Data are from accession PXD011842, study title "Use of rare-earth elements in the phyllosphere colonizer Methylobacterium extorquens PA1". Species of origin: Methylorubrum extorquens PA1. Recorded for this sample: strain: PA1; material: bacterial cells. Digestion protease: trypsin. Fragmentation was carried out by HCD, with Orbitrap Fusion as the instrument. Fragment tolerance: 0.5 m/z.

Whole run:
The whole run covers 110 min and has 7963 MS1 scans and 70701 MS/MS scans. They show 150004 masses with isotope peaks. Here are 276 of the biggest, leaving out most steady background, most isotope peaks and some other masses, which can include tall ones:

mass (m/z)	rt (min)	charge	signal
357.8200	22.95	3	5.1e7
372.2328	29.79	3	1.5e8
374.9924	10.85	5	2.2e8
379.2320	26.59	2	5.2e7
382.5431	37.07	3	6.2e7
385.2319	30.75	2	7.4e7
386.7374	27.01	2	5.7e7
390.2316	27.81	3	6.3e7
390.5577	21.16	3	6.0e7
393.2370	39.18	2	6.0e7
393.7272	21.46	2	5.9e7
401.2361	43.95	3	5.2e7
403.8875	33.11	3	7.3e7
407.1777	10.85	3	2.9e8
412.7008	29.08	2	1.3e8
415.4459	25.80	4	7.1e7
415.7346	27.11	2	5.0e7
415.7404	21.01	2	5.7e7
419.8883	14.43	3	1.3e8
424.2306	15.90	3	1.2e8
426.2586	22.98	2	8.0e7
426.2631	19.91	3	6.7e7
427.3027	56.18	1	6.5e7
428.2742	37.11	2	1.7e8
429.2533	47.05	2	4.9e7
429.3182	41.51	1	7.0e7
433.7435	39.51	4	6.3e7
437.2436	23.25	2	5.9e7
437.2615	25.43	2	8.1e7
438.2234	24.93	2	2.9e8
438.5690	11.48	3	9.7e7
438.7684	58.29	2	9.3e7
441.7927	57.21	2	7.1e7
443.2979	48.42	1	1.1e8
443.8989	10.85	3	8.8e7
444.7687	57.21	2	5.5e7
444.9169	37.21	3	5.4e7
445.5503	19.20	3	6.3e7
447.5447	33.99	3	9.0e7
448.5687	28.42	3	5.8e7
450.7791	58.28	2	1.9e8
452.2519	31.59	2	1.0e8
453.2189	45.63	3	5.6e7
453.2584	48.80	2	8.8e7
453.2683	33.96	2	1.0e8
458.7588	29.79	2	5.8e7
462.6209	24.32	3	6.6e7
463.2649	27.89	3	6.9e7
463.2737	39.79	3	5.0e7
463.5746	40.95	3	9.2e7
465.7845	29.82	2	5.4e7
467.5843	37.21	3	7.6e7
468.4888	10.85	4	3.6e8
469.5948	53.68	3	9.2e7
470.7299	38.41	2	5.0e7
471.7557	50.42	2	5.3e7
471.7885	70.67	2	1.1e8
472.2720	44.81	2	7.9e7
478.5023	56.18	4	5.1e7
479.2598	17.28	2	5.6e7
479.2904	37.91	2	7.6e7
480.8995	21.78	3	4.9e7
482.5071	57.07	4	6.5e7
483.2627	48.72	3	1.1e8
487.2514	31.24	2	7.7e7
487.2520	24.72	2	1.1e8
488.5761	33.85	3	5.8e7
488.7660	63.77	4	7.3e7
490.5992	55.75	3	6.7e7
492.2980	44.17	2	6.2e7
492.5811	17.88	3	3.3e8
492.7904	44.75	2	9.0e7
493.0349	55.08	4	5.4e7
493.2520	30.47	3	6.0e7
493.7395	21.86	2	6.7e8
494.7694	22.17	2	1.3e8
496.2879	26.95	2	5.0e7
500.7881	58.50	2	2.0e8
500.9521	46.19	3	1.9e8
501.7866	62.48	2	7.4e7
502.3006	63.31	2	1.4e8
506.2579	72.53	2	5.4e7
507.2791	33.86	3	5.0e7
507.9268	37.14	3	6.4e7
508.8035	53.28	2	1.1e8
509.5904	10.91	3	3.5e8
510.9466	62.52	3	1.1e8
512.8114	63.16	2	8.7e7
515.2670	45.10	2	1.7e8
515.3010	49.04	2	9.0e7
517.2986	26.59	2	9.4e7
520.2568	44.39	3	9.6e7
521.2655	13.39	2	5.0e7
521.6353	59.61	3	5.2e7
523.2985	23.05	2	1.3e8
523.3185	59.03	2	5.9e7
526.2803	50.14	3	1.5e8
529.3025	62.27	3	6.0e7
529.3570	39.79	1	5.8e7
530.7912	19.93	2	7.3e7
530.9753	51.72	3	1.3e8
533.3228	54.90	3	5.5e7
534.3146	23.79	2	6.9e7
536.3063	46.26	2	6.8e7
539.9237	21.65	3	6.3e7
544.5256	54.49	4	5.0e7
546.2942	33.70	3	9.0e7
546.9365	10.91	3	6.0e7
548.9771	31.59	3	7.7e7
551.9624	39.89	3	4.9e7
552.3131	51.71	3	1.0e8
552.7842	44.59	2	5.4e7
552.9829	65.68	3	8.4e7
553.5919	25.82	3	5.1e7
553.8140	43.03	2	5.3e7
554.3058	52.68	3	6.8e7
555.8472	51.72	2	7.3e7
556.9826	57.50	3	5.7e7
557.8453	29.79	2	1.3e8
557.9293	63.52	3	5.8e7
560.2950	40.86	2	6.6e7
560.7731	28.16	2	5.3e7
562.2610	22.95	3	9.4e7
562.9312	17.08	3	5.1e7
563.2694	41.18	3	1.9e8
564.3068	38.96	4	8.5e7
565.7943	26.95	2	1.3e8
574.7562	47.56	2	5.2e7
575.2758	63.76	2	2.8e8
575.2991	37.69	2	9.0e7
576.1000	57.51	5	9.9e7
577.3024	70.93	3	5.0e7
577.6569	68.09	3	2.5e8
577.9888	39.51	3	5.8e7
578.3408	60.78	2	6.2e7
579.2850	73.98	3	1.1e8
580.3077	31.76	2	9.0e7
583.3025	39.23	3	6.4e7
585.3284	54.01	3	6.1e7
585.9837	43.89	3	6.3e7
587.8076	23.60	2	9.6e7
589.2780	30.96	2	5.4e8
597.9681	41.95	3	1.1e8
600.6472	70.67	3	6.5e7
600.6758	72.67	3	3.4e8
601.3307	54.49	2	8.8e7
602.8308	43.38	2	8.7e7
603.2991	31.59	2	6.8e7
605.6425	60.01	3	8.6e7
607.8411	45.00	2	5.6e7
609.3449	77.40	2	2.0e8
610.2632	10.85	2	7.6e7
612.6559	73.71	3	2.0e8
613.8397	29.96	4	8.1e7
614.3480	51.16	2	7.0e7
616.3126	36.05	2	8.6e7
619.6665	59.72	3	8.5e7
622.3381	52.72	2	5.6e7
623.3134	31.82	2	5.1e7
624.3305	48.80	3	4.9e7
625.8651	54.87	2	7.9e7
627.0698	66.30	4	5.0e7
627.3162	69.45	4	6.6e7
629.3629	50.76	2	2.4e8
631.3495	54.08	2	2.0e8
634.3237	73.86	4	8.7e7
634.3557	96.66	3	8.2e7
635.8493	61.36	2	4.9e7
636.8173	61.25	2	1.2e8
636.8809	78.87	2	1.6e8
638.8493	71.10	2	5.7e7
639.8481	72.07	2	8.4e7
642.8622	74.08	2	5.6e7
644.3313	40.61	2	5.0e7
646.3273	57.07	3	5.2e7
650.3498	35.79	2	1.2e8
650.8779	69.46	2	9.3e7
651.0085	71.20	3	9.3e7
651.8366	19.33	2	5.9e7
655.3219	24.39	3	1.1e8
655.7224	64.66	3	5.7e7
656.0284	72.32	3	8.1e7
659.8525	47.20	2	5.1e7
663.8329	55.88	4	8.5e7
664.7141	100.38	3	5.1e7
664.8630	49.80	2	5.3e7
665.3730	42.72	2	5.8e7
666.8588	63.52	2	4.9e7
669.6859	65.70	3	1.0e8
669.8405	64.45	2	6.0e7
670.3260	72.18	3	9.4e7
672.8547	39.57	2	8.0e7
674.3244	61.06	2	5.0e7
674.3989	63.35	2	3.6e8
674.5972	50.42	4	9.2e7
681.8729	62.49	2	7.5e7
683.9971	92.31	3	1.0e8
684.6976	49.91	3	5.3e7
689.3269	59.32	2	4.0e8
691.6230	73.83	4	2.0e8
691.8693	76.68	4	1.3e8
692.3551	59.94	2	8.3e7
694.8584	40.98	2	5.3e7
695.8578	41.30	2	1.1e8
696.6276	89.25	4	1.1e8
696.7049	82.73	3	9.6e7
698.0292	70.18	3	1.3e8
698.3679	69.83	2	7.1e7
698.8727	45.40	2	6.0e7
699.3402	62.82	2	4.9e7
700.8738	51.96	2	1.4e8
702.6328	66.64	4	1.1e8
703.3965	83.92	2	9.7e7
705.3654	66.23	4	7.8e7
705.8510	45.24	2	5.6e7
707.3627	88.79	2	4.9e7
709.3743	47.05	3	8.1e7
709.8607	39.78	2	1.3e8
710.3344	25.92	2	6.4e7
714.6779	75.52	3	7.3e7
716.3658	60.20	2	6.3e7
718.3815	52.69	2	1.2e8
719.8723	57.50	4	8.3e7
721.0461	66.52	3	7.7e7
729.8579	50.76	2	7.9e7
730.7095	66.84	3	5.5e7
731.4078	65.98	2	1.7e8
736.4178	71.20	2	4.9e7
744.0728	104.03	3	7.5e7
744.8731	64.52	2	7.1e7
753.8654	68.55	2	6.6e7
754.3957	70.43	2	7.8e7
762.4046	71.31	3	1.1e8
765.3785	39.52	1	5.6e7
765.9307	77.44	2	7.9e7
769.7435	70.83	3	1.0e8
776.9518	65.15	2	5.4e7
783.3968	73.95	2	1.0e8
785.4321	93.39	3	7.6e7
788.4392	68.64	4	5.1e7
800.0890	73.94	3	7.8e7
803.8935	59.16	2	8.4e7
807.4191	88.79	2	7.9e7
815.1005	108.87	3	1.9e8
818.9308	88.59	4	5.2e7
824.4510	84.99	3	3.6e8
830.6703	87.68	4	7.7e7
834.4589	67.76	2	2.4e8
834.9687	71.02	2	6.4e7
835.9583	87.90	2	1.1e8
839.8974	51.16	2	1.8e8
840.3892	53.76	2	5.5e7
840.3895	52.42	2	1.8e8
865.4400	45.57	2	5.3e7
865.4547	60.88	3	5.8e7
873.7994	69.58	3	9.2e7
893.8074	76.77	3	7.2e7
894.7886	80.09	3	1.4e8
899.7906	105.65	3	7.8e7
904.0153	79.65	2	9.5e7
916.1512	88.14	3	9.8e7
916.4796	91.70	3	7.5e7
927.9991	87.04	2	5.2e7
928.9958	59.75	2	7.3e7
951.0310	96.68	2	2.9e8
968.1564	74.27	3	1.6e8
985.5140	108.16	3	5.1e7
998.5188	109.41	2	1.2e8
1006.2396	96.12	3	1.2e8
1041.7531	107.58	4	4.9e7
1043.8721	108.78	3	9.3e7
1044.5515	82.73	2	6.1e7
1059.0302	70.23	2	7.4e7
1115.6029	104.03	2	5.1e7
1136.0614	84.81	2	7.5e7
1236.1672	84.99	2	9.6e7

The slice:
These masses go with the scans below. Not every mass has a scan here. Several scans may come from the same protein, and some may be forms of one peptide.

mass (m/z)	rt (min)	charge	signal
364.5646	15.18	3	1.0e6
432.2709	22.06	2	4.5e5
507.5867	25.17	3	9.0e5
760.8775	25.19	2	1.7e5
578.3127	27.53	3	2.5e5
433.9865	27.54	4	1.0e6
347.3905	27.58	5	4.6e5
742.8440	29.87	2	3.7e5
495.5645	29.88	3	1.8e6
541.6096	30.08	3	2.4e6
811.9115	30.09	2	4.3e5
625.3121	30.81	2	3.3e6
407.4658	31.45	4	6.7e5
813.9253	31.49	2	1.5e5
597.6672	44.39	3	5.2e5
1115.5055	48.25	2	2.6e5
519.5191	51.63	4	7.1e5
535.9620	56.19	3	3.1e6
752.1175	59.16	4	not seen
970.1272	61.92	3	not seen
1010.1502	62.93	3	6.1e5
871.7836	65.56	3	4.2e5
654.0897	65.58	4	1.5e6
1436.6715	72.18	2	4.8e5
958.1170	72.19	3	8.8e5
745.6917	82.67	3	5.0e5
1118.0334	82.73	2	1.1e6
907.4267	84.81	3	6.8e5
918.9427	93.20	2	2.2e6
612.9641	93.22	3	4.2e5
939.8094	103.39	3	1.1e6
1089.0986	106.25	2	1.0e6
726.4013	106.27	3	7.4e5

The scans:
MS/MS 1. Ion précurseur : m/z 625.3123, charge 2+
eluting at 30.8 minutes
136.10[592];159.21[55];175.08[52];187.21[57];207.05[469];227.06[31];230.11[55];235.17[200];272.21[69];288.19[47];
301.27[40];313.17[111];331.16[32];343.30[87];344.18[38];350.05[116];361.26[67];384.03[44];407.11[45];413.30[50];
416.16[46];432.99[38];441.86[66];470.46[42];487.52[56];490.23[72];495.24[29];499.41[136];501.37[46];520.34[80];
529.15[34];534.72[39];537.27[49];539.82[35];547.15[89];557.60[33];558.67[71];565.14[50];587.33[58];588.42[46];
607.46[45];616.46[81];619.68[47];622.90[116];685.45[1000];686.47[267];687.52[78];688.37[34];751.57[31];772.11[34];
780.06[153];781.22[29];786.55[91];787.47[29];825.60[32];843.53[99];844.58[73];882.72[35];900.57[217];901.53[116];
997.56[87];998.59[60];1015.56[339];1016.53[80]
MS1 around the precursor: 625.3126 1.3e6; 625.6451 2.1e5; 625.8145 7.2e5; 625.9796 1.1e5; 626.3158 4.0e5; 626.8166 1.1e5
Marked peaks: y1 (175.08), y2 (288.19), y5 (588.42), y6 (685.45), y6^2+ (343.30), y7 (786.55), y8 (843.53), y9 (900.57), y10 (1015.56), b2 (235.17), b3 (350.05), y8-H2O (825.60), y10-H2O (997.56), y10-H2O^2+ (499.41), b6-H2O (547.15), a2 (207.05), a6 (537.27), p-H2O^2+ (616.46), y6 M+1 (686.47), y7 M+1 (787.47), y9 M+1 (901.53), y10 M+1 (1016.53)
Best match: YADGGTPTAQLR
Probability: 99%
Runners-up: none found

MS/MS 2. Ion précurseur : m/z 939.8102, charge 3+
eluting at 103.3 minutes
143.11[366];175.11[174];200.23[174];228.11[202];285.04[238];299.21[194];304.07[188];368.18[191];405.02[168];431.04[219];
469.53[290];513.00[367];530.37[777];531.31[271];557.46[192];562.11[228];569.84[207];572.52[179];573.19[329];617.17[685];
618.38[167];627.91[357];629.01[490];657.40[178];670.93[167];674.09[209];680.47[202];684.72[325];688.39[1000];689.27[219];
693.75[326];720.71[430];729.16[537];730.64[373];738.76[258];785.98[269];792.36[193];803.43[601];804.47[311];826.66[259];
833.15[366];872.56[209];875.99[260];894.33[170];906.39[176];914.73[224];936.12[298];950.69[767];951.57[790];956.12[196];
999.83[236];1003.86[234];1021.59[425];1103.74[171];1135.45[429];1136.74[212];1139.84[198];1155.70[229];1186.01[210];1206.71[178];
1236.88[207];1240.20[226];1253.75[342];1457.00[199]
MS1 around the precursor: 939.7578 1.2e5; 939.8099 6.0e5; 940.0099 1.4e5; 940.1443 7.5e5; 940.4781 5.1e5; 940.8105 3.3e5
Marked peaks: y1 (175.11), y2 (304.07), y4 (530.37), y5 (617.17), y6 (688.39), y7 (803.43), y8 (950.69), y9 (1021.59), y10 (1135.45), b3 (285.04), b12^2+ (627.91), b13^2+ (693.75), b14 (1457.00), b14^2+ (729.16), b12-H2O (1236.88), b16-H2O^2+ (833.15), a2 (143.11), b5 or b9-H2O^2+ (469.53), y4 M+1 (531.31), y6 M+1 (689.27), y7 M+1 (804.47)
Best match: GINLAQDDKVISMAILNAFDASPEER
Probability: 99%
Runners-up: none found

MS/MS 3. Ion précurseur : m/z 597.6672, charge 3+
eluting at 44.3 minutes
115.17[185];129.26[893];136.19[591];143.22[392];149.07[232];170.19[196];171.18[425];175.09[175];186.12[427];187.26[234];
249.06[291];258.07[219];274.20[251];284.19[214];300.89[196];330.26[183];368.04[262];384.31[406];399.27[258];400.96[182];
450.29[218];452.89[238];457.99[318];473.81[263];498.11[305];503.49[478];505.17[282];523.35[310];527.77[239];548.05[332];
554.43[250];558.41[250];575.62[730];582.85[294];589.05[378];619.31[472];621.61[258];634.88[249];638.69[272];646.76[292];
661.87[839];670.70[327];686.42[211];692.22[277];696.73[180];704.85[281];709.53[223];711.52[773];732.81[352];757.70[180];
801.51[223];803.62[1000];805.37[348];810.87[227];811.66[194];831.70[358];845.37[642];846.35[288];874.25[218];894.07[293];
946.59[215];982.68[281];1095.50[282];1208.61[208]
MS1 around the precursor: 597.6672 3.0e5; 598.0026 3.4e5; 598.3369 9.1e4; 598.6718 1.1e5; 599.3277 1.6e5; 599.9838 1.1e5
Marked peaks: y1 (175.09), y7 (845.37), y9 (1095.50), y9^2+ (548.05), y10 (1208.61), y11^2+ (661.87), y12^2+ (711.52), y14^2+ (803.62), b2 (186.12), b3^2+ (129.26), b9 (946.59), b9^2+ (473.81), y7 M+1 (846.35)
Best match: GKALVNILHLQNEGER
Probability: 99%
Runners-up: none found

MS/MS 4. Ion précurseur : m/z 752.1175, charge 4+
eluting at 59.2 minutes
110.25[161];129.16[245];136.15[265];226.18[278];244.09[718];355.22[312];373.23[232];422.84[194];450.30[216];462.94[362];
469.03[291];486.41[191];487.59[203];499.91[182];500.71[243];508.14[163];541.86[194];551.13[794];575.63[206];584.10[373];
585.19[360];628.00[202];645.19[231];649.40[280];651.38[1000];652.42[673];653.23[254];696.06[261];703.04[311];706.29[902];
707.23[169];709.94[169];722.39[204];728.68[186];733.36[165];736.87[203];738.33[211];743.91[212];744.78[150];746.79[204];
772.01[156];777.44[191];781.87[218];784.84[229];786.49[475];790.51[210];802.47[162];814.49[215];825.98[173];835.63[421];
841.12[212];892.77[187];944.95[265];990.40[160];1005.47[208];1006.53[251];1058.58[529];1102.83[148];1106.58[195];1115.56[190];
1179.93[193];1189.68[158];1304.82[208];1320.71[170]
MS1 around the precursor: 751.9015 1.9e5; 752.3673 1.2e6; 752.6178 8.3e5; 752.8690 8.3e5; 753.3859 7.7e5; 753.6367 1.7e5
Marked peaks: y2 (244.09), y3 (373.23), y4 (486.41), y5 (649.40), y6 (777.44), y8 (1005.47), b6 (651.38), b7 (814.49), b10^2+ (584.10), b12^2+ (703.04), b13^2+ (784.84), b18^2+ (1058.58), b18^3+ (706.29), b19^3+ (743.91), y1-H2O (129.16), y2-H2O (226.18), y3-H2O (355.22), y10-NH3 (1189.68), y11-NH3 (1320.71), b14-H2O^2+ (825.98), b20^3+ or a7 (786.49), imm(Y) (136.15)
Best match: HGVEIDYRPVHTYTMSNDIQYIEPK
Probability: 99%
Runners-up: none found

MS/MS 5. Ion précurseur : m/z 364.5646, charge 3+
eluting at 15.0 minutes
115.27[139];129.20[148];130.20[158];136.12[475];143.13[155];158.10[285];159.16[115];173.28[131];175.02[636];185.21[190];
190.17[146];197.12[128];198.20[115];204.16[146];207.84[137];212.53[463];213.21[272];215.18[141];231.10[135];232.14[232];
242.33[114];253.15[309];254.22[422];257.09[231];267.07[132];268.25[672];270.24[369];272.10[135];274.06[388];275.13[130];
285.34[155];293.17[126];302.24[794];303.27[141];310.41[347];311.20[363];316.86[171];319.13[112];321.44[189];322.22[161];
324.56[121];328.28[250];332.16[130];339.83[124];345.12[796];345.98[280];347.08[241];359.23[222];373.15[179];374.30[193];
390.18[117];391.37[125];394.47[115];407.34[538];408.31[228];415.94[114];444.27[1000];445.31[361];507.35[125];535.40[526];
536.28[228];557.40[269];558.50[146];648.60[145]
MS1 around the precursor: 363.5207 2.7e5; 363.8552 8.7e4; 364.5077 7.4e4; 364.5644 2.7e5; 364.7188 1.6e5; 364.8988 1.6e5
Marked peaks: y1 (175.02), y2 (232.14), y3 (345.12), y4 (444.27), y5 (557.40), b2 (270.24), b3 (407.34), b3^2+ (204.16), b4 (535.40), b4^2+ (268.25), b6^2+ (374.30), y4 M+1 (445.31), b4 M+1 (536.28)
Best match: LRHQIVLGR
Probability: 99%
Runners-up: none found

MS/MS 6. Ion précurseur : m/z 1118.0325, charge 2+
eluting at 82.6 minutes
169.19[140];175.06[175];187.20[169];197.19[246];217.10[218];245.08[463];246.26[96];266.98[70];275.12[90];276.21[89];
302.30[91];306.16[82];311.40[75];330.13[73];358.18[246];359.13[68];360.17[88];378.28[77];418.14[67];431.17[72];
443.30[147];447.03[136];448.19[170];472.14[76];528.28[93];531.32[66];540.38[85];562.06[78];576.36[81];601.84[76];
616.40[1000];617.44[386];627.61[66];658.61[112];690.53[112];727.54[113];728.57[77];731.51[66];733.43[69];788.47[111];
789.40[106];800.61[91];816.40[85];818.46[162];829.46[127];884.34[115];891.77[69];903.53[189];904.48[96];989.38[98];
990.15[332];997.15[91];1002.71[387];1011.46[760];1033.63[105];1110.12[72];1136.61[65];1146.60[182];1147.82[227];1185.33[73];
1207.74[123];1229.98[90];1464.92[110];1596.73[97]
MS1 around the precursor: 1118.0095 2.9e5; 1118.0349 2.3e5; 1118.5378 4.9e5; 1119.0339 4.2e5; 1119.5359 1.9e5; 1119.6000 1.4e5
Marked peaks: y1 (175.06), y2 (306.16), y4 (448.19), y6 (616.40), y7 (731.51), y8 (788.47), y9 (903.53), y10 (1002.71), y15 (1464.92), b2 (245.08), b3 (358.18), y3-NH3 (360.17), y4-NH3 (431.17), a2 (217.10), a3 (330.13), a4 (443.30), a8 (800.61), y12 or b11 (1146.60), y6 M+1 (617.44), y9 M+1 (904.48)
Best match: LMLIDGQGNFGSVDGDPAAAMR
Probability: 99%
Runners-up: none found

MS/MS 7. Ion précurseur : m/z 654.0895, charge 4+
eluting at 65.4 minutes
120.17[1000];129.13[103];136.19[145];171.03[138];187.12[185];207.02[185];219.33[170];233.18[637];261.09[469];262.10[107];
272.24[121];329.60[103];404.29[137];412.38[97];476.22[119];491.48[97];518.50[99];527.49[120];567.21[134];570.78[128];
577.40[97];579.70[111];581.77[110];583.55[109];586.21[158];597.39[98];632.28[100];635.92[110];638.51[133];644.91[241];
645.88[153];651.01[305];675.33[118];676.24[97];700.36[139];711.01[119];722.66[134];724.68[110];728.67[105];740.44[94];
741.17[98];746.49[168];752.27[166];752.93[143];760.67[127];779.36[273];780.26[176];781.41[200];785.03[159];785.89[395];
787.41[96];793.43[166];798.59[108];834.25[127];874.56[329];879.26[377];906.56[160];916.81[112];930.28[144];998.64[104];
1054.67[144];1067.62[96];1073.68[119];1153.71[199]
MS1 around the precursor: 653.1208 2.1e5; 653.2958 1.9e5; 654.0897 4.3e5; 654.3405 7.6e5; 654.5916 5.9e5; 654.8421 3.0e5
Marked peaks: y3 (404.29), y4 (567.21), y5 (638.51), y7^2+ (412.38), y10 (1153.71), y10^2+ (577.40), y11^2+ (651.01), y12^2+ (724.68), y15^2+ (879.26), y20^3+ (752.27), y22^3+ (834.25), b2 (261.09), b10^2+ (527.49), y1-H2O (129.13), a2 (233.18), imm(F) (120.17), imm(Y) (136.19)
Best match: LFVASTHTPVLFFSDQGQAYKEK
Probability: 99%
Runners-up: none found

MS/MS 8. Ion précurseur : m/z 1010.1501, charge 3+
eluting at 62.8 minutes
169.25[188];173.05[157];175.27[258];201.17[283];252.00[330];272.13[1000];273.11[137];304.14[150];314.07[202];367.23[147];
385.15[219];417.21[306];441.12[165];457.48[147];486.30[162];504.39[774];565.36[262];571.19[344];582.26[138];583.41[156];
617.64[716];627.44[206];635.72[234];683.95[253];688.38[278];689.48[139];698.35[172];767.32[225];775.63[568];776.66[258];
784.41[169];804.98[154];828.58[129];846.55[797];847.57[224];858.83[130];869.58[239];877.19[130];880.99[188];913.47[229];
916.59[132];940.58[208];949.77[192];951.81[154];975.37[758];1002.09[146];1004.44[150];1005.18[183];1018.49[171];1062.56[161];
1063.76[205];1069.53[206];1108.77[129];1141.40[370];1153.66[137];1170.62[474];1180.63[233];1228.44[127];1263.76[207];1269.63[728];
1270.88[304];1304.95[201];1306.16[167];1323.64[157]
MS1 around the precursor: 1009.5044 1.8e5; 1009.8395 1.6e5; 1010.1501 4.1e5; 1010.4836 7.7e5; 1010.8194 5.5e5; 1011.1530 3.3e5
Marked peaks: y1 (175.27), y2 (304.14), y3 (417.21), y4 (504.39), y5 (617.64), y6 (688.38), y7 (775.63), y8 (846.55), y10 (1062.56), b9 (869.58), b10 (940.58), b11 (1069.53), b12^2+ (571.19), b13 (1269.63), b13^2+ (635.72), b14^2+ (683.95), y4-H2O (486.30), y8-H2O (828.58), y9 or b20-H2O^2+ (975.37), p-H2O^3+ (1004.44), y6 M+1 (689.48), y7 M+1 (776.66), y8 M+1 (847.57)
Best match: RAVIGDAGEAEAEPAEAEEASEASAISLER
Probability: 99%
Runners-up: none found

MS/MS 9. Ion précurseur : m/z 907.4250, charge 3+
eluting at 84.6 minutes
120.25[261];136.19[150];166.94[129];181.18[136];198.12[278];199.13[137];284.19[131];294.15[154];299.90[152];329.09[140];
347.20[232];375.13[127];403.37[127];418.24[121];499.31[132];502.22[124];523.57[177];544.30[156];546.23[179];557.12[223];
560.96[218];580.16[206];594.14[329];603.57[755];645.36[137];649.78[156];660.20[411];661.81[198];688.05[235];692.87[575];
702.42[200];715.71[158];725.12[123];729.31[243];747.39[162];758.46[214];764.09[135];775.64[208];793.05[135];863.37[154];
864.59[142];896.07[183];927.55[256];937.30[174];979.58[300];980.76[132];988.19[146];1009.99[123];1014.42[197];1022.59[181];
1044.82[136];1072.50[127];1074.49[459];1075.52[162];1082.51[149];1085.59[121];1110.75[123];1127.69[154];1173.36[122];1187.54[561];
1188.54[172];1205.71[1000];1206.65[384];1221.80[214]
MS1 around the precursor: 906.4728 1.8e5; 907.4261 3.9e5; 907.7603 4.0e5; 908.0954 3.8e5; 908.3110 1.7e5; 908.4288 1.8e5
Marked peaks: y3 (347.20), y7 (775.64), y9 (979.58), y11 (1205.71), y11^2+ (603.57), y19^2+ (1085.59), b9 (927.55), b10 (1074.49), b11^2+ (594.14), b13-H2O^2+ (692.87), y12^2+ or y6 (660.20), b11 or b22^2+ (1187.54), imm(F) (120.25), y9 M+1 (980.76), b10 M+1 (1075.52), y11 M+1 (1206.65)
Best match: AAEAAHC(+57.02)TDFIQSLPEGFDTIVGDR
Probability: 90%
Runners-up: none found

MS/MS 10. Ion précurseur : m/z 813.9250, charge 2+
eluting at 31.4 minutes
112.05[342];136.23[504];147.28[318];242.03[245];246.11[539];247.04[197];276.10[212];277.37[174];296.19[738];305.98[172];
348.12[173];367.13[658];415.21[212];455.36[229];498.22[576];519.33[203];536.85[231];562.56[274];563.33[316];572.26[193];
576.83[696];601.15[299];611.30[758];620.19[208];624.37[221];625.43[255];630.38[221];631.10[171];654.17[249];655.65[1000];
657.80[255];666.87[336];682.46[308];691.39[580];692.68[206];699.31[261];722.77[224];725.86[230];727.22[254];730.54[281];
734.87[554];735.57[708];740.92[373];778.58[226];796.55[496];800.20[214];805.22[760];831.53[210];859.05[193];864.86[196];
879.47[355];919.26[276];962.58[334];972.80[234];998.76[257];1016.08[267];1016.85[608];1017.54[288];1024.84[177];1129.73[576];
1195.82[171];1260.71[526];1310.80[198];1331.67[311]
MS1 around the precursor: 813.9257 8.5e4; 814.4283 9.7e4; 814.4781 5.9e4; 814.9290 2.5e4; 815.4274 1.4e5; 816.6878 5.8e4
Marked peaks: y1 (147.28), y2 (246.11), y7 (778.58), y8 (879.47), y9 (1016.85), y10 (1129.73), y11 (1260.71), y11^2+ (631.10), y12 (1331.67), y13^2+ (734.87), b3 (296.19), b4 (367.13), b5 (498.22), b6 (611.30), b9 (962.58), b10^2+ (563.33), b12 (1310.80), b13^2+ (691.39), b14^2+ (740.92), b8-H2O (831.53), p-H2O^2+ (805.22), imm(Y) (136.23)
Best match: TGHAMLHTLYGQAVK
Probability: 99%
Runners-up: none found

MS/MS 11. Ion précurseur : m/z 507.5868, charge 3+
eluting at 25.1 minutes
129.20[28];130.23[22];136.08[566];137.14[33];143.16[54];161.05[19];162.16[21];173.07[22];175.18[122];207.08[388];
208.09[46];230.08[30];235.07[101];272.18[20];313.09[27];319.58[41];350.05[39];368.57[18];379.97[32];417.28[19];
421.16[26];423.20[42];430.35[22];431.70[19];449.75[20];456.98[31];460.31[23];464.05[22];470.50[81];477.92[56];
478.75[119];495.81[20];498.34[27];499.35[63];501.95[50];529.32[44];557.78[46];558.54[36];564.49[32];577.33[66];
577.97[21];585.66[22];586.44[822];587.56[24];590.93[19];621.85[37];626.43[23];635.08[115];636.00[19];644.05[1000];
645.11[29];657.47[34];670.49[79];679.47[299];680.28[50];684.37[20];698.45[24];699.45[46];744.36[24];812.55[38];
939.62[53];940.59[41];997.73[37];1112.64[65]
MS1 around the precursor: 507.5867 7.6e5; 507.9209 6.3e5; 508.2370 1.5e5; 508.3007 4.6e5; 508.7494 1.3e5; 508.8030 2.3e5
Against scan 1, this peptide measures about 271.13 Da heavier. Shared peaks include that scan's b2, b3 and y1. Shifted by that mass, divided by the ion's charge: scan 1's y6^2+ to 478.75 (y8^2+ here).
Marked peaks: y1 (175.18), y7^2+ (430.35), y8^2+ (478.75), y10^2+ (557.78), y11^2+ (586.44), y12^2+ (644.05), y13^2+ (679.47), b2 (235.07), b3 (350.05), b5 (464.05), y12-H2O^2+ (635.08), a2 (207.08), imm(Y) (136.08)
Best match: YADGGTPTAQLRDR
Probability: 99%
Runners-up: none found

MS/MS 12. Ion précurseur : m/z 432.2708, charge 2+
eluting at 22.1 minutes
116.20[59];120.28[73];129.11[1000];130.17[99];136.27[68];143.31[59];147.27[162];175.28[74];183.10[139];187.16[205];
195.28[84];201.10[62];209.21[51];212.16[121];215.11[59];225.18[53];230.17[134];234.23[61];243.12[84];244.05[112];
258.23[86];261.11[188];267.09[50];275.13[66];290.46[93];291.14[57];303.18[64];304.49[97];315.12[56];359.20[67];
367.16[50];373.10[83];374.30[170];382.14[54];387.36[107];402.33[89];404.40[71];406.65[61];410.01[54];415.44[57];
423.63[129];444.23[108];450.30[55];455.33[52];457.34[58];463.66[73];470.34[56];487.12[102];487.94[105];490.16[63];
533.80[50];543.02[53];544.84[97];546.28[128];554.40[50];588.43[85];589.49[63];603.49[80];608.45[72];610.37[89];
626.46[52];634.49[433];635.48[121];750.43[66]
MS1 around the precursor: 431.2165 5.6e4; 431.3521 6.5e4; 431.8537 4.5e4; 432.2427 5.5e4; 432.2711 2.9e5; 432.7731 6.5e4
Marked peaks: y1 (147.27), y2 (261.11), y3 (374.30), y4 (487.12), y5 (634.49), b2 (230.17), b5 (603.49), y1-H2O (129.11), y2-H2O (243.12), y4-NH3 (470.34), b2-H2O (212.16), b3-H2O (359.20), y4^2+ or y2-NH3 (244.05), p-H2O^2+ (423.63), imm(F) (120.28), y5 M+1 (635.48)
Best match: TKFLLNK
Probability: 99%
Runners-up: none found

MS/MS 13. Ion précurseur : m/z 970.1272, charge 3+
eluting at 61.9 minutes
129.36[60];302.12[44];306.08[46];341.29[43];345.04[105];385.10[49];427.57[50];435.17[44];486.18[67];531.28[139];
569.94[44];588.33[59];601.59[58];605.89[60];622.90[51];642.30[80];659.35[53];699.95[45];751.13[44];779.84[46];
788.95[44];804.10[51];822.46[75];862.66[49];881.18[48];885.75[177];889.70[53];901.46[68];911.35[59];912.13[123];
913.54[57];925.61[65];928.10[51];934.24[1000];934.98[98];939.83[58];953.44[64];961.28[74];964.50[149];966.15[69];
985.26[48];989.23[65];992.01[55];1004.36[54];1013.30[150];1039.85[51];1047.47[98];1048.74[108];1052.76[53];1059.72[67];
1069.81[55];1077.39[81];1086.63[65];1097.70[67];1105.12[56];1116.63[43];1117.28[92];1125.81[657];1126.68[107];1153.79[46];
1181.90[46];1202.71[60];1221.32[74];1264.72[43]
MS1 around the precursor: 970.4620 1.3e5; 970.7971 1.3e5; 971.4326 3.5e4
Marked peaks: y2 (306.08), y3 (435.17), y9 (1047.47), y10^2+ (588.33), y16^2+ (885.75), y17^2+ (934.24), y19^2+ (1013.30), y20^2+ (1048.74), y21^2+ (1077.39), y22^2+ (1125.81), b3 (302.12), b5 (531.28), b6 (659.35), b6-NH3 (642.30), p-H2O^3+ (964.50)
Best match: ADDNDQPGAGTPPPATDIKPVSITDEMR
Probability: 90%
Runners-up: none found

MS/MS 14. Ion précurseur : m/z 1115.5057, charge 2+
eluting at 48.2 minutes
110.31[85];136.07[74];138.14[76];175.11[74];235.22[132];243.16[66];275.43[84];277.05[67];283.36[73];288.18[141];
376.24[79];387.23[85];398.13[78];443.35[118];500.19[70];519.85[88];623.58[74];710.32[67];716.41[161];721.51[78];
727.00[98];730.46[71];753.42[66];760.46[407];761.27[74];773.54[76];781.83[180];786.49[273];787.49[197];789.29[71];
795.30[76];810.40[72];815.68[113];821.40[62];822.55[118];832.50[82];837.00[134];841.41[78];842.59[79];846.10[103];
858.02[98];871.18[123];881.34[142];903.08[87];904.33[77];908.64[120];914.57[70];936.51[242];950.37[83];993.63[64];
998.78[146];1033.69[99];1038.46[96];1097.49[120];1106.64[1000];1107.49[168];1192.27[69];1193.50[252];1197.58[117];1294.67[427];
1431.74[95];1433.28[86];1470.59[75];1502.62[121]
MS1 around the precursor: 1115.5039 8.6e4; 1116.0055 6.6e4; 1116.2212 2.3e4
Marked peaks: y1 (175.11), y2 (288.18), y3 (387.23), y7 (760.46), y10 (1033.69), y11 (1193.50), y12 (1294.67), y13 (1431.74), y13^2+ (716.41), y14 (1502.62), y15^2+ (795.30), y16^2+ (846.10), y17^2+ (881.34), y19^2+ (998.78), b2 (235.22), b9 (936.51), b11 (1197.58), b14 (1470.59), b16^2+ (821.40), y9-H2O (914.57), y15-H2O^2+ (786.49), y16-H2O^2+ (837.00), b7-H2O (710.32), p-H2O^2+ (1106.64), imm(H) (110.31), imm(Y) (136.07), y7 M+1 (761.27)
Best match: AYFSATSAHTC(+57.02)TGDGNAMVLR
Probability: 99%
Runners-up: none found

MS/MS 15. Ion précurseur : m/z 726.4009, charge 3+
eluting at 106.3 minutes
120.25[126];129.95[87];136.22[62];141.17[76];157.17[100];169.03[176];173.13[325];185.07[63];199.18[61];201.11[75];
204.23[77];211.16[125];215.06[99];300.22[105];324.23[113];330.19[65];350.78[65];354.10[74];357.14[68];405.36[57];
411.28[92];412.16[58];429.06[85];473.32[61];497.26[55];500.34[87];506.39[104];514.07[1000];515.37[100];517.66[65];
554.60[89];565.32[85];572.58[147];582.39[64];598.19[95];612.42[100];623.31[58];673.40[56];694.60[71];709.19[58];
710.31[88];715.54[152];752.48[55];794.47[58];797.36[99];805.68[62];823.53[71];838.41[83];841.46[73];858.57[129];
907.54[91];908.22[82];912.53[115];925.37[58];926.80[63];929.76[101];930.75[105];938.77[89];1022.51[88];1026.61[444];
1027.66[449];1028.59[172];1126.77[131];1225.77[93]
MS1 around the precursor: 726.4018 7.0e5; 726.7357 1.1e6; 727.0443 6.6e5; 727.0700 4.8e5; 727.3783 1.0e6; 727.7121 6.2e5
Marked peaks: y2 (204.23), y5 (473.32), y6 (572.58), y7 (673.40), y9 (858.57), y10 (929.76), y11 (1026.61), y11^2+ (514.07), b2 (201.11), b8 (925.37), y6-H2O (554.60), y16-H2O^2+ (805.68), b3-H2O (330.19), b8-H2O (907.54), a2 (173.13), imm(F) (120.25)
Best match: TVFSDFDLLIPAGQTVGLVGK
Probability: 90%
Runners-up: none found

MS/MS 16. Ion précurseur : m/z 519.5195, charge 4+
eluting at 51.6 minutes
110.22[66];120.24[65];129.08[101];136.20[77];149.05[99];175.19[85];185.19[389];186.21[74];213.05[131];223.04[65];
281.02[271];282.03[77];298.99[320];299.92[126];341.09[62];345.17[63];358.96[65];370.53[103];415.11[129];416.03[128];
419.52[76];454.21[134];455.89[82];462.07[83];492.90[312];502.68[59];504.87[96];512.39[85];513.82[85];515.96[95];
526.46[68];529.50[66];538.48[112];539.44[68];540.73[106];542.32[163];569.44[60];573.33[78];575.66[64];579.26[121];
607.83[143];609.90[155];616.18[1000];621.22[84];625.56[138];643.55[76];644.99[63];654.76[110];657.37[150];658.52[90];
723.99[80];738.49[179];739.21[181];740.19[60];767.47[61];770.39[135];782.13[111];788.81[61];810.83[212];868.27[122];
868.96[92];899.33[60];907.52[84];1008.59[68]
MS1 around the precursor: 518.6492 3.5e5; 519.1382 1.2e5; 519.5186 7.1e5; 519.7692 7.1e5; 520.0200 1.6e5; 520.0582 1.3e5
Marked peaks: y1 (175.19), y4 (542.32), y5 (657.37), y6 (770.39), y7 (907.52), y8 (1008.59), y8^2+ (504.87), y10^2+ (625.56), y12^2+ (738.49), y12^3+ (492.90), y13^2+ (782.13), y14^2+ (810.83), y14^3+ (540.73), y15^2+ (868.27), y15^3+ (579.26), b2 (213.05), b3 (341.09), b14^2+ (767.47), a2 (185.19), imm(H) (110.22), imm(F) (120.24), imm(Y) (136.20)
Best match: IVQDGSPEKLTHLDGFYR
Probability: 99%
Runners-up: none found

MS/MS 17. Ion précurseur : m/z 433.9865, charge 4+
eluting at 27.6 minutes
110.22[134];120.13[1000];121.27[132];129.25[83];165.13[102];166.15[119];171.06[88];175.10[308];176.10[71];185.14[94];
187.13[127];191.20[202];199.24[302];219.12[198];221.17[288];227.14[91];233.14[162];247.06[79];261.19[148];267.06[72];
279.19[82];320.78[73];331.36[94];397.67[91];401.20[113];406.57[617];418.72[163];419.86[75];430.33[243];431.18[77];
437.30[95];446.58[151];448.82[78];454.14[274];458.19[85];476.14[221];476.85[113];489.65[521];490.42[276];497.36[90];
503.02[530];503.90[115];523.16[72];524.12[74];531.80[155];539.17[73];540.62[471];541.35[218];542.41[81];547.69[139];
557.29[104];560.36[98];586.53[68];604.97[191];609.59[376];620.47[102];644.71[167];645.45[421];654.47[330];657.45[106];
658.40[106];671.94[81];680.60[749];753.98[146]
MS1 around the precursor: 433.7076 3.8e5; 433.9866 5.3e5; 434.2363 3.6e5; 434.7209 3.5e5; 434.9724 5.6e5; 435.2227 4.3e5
Marked peaks: y1 (175.10), y2 (331.36), y4 (557.29), y8^2+ (476.14), y10^2+ (609.59), y10^3+ (406.57), y11^2+ (644.71), y12^2+ (680.60), y13^2+ (753.98), y13^3+ (503.02), b2 (227.14), y4-H2O (539.17), a2 (199.24), y9^2+ or y14^3+ (540.62), imm(H) (110.22), imm(F) (120.13)
Best match: ILFAAHESGHLPERR
Probability: 99%
Runners-up: none found

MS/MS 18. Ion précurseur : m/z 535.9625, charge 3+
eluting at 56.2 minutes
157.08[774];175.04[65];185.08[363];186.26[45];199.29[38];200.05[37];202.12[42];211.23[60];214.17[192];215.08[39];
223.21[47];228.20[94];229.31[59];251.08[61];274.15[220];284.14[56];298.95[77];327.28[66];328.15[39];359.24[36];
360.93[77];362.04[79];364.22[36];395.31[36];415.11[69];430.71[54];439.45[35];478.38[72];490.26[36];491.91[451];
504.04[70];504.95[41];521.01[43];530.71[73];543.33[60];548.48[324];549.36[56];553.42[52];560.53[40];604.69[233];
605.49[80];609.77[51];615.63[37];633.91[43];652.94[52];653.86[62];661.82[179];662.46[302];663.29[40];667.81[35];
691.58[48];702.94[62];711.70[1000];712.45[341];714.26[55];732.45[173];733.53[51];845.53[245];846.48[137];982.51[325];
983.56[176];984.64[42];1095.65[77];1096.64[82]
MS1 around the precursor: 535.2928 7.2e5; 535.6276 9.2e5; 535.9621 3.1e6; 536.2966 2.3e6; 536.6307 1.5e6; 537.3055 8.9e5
Relative to scan 3, this peptide measures about 185.11 Da lighter. The peaks in common include scan 3's y7, y9, y9^2+, y11^2+ and y12^2+.
Marked peaks: y4 (490.26), y6 (732.45), y7 (845.53), y8 (982.51), y8^2+ (491.91), y9 (1095.65), y9^2+ (548.48), y10^2+ (604.69), y11^2+ (661.82), y12^2+ (711.70), b2 (185.08), a2 or y1-H2O (157.08), y6 M+1 (733.53), y7 M+1 (846.48), y8 M+1 (983.56)
Best match: ALVNILHLQNEGER
Probability: 99%
Runners-up: none found

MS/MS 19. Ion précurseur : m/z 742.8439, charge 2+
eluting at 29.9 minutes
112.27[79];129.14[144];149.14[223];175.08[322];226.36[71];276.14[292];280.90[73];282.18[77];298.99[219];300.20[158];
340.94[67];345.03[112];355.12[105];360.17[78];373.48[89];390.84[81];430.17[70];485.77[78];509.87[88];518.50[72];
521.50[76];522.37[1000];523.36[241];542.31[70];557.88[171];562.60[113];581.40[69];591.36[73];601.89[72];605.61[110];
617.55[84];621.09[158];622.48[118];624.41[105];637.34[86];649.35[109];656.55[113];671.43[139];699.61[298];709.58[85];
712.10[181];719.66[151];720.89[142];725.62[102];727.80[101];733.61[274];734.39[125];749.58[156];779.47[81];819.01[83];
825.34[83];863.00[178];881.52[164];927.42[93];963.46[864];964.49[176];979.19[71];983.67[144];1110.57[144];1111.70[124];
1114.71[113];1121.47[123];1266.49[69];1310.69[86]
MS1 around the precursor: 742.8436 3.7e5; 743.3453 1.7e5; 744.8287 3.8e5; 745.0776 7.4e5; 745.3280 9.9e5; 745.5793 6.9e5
Marked peaks: y1 (175.08), y4 (522.37), y5 (637.34), y7 (881.52), y12^2+ (699.61), b7^2+ (360.17), b9 (963.46), b10 (1110.57), b12 (1310.69), b5-H2O (430.17), b3 or y2 (276.14), y10^2+ or b11^2+ (605.61), y4 M+1 (523.36), b9 M+1 (964.49), b10 M+1 (1111.70)
Best match: SGMATRDEDFVTR
Probability: 99%
Runners-up: none found

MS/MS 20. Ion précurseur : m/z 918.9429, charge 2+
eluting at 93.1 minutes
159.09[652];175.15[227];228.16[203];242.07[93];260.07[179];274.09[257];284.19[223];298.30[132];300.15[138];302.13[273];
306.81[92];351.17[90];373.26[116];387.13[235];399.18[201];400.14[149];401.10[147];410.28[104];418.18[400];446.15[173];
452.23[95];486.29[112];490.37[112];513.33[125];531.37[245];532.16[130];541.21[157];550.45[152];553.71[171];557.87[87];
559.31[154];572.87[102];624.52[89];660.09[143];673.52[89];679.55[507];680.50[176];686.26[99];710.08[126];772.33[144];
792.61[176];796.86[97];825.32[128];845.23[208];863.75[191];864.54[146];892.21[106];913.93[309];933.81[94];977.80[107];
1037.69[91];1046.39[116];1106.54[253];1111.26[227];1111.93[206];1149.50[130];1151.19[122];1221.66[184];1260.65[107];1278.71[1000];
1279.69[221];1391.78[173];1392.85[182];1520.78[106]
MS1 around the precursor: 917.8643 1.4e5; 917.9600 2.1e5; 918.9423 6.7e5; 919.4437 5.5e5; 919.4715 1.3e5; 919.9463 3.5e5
Marked peaks: y1 (175.15), y2 (274.09), y3 (387.13), y4 (550.45), y5 (679.55), y6 (792.61), y7 (863.75), y9 (1106.54), y10 (1221.66), y11 (1278.71), y12 (1391.78), b3 (260.07), b4 (446.15), b5 (559.31), y11-H2O (1260.65), b3-H2O (242.07), b5-H2O (541.21), a4 (418.18), a5 (531.37), imm(W) (159.09), y5 M+1 (680.50), y11 M+1 (1279.69), y12 M+1 (1392.85)
Best match: GSDWLGDQDAIEYLVR
Probability: 99%
Runners-up: none found

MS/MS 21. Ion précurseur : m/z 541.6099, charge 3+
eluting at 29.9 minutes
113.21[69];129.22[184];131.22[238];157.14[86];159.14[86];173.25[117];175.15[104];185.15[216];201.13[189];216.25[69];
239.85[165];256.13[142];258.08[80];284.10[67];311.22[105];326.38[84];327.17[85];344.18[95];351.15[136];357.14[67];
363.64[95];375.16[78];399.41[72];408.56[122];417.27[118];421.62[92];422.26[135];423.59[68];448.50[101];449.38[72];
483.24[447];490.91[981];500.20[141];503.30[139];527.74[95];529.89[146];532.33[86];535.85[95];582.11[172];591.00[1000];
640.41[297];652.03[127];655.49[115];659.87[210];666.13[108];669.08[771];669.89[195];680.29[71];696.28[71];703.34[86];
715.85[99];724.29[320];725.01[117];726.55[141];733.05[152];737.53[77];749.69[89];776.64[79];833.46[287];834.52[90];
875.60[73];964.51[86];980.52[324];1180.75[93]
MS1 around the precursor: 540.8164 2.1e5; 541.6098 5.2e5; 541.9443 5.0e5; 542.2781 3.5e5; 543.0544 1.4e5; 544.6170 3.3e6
Marked peaks: y1 (175.15), y3 (375.16), y4 (503.30), y7 (833.46), y7^2+ (417.27), y8 (980.52), y8^2+ (490.91), y10 (1180.75), y10^2+ (591.00), y11^2+ (640.41), y12^2+ (669.08), y13^2+ (733.05), y14^2+ (776.64), b2 (159.14), b4 (344.18), b14^2+ (725.01), y1-H2O (157.14), y3-H2O (357.14), b4-NH3 (327.17), b14-H2O^2+ (715.85), a2 (131.22), p-H2O^3+ (535.85), y7 M+1 (834.52)
Best match: ASQGVTVFNTDKAER
Probability: 99%
Runners-up: none found

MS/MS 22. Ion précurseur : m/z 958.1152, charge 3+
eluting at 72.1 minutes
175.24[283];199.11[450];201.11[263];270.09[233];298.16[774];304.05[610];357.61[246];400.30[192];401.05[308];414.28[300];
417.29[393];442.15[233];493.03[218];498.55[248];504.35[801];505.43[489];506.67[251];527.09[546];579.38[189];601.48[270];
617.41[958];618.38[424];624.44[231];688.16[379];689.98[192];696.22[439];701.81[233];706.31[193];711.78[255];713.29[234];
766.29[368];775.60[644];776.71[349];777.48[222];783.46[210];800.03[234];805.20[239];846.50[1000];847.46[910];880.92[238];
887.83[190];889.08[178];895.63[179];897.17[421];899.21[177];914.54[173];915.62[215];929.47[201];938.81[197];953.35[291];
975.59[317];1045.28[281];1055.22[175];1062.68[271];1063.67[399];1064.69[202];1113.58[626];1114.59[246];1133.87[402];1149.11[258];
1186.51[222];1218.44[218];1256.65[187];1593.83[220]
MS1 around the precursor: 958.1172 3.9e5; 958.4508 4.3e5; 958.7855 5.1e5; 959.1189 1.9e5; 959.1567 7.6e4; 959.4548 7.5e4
Compared with scan 8, the neutral mass is about 156.10 Da lighter. Recurring here: that scan's y1, y2, y3, y4, y5, y7, y8 and y10. Shifted by that mass, divided by the ion's charge: scan 8's b9 to 713.29 (b8 here), b12^2+ to 493.03 (b11^2+ here), b13 to 1113.58 (b12 here).
Marked peaks: y1 (175.24), y2 (304.05), y3 (417.29), y4 (504.35), y5 (617.41), y7 (775.60), y8 (846.50), y9 (975.59), y10 (1062.68), y17^2+ (880.92), y20^2+ (1045.28), b8 (713.29), b11^2+ (493.03), b12 (1113.58), b15^2+ (706.31), y3-NH3 (400.30), b19-H2O^2+ (897.17), y5 M+1 (618.38), y7 M+1 (776.71), b12 M+1 (1114.59)
Best match: AVIGDAGEAEAEPAEAEEASEASAISLER
Probability: 99%
Runners-up: none found

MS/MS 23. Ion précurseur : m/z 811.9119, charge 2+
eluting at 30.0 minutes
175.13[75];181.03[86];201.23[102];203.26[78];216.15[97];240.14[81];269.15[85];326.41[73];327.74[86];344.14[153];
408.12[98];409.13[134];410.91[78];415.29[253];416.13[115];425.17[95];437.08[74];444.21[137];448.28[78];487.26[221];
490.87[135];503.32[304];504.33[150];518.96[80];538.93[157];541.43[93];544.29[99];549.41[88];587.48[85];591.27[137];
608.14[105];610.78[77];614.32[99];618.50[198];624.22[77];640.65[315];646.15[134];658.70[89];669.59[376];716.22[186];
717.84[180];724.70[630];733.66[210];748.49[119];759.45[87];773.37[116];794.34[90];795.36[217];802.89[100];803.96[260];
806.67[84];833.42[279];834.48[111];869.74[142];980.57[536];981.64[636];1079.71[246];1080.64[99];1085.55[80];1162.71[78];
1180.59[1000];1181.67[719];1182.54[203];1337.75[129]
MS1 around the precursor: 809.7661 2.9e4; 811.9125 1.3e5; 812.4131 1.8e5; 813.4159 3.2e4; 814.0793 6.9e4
Same neutral mass as scan 21, at another charge and at about the same time. The peaks in common include that scan's b4, y1, y4, y7, y8, y8^2+, y10 and y11^2+.
Marked peaks: y1 (175.13), y4 (503.32), y7 (833.42), y8 (980.57), y8^2+ (490.87), y9 (1079.71), y10 (1180.59), y11^2+ (640.65), b4 (344.14), b6 (544.29), y10-H2O (1162.71), b3-H2O (269.15), b5-H2O (425.17), b8-NH3 (773.37), a5 (415.29), p-H2O^2+ (802.89), y7 M+1 (834.48), y9 M+1 (1080.64), y10 M+1 (1181.67)
Best match: ASQGVTVFNTDKAER
Probability: 99%
Runners-up: none found

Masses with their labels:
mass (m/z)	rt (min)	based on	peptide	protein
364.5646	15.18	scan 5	LRHQIVLGR	Uncharacterized protein (A0AAX3WIX1)
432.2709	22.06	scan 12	TKFLLNK	gyrA
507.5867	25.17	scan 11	YADGGTPTAQLRDR	Succinate dehydrogenase flavoprotein subunit (A0AAX3WE90)
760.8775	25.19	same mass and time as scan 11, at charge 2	YADGGTPTAQLRDR	Succinate dehydrogenase flavoprotein subunit (A0AAX3WE90)
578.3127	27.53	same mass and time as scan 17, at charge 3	ILFAAHESGHLPERR	gyrA
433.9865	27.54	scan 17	ILFAAHESGHLPERR	gyrA
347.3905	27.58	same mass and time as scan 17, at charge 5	ILFAAHESGHLPERR	gyrA
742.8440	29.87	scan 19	SGMATRDEDFVTR	gyrA
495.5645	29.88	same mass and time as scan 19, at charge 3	SGMATRDEDFVTR	gyrA
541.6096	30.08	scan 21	ASQGVTVFNTDKAER	gyrA
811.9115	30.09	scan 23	ASQGVTVFNTDKAER	gyrA
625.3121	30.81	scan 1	YADGGTPTAQLR	Succinate dehydrogenase flavoprotein subunit (A0AAX3WE90)
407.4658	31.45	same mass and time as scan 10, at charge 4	TGHAMLHTLYGQAVK	Succinate dehydrogenase flavoprotein subunit (A0AAX3WE90)
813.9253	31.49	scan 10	TGHAMLHTLYGQAVK	Succinate dehydrogenase flavoprotein subunit (A0AAX3WE90)
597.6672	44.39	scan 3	GKALVNILHLQNEGER	gyrA
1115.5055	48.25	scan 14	AYFSATSAHTC(+57.02)TGDGNAMVLR	Succinate dehydrogenase flavoprotein subunit (A0AAX3WE90)
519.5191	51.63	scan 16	IVQDGSPEKLTHLDGFYR	ABC transporter (A0A1S1P6G6)
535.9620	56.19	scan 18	ALVNILHLQNEGER	gyrA
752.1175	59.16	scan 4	HGVEIDYRPVHTYTMSNDIQYIEPK	Succinate dehydrogenase flavoprotein subunit (A0AAX3WE90)
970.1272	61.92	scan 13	ADDNDQPGAGTPPPATDIKPVSITDEMR	gyrA
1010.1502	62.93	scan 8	RAVIGDAGEAEAEPAEAEEASEASAISLER	gyrA
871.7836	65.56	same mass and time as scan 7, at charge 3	LFVASTHTPVLFFSDQGQAYKEK	gyrA
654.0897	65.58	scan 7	LFVASTHTPVLFFSDQGQAYKEK	gyrA
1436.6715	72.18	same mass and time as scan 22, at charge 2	AVIGDAGEAEAEPAEAEEASEASAISLER	gyrA
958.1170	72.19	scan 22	AVIGDAGEAEAEPAEAEEASEASAISLER	gyrA
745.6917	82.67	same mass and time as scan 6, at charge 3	LMLIDGQGNFGSVDGDPAAAMR	gyrA
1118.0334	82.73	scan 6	LMLIDGQGNFGSVDGDPAAAMR	gyrA
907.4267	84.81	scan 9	AAEAAHC(+57.02)TDFIQSLPEGFDTIVGDR	ABC transporter (A0A1S1P6G6)
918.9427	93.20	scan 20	GSDWLGDQDAIEYLVR	Succinate dehydrogenase flavoprotein subunit (A0AAX3WE90)
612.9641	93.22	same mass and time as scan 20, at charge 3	GSDWLGDQDAIEYLVR	Succinate dehydrogenase flavoprotein subunit (A0AAX3WE90)
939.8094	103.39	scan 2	GINLAQDDKVISMAILNAFDASPEER	gyrA
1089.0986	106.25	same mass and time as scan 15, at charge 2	TVFSDFDLLIPAGQTVGLVGK	ABC transporter (A0A1S1P6G6)
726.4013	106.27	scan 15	TVFSDFDLLIPAGQTVGLVGK	ABC transporter (A0A1S1P6G6)

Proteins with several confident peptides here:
- Scans 1, 4, 10, 11, 14 and 20: 6 peptides of Succinate dehydrogenase flavoprotein subunit (KEC54_20315, A0AAX3WE90, Methylorubrum extorquens). These scans cover residues 87-102, 153-167, 220-240, 460-473 and 577-601 of its 605 residues.
- Scans 2, 3, 6, 7, 8, 12, 13, 17, 18, 19, 21, 22 and 23: 12 peptides of DNA gyrase subunit A (gyrA, A0A1P8QMZ6, Methylorubrum extorquens). These scans cover residues 2-29, 59-73, 111-132, 376-382, 570-605, 618-633, 730-755, 763-792 and 877-891 of its 911 residues.
- Scans 9, 15 and 16: 3 peptides of ABC transporter (BK022_10750, A0A1S1P6G6, Methylorubrum extorquens). These scans cover residues 358-378, 453-477 and 556-573 of its 588 residues.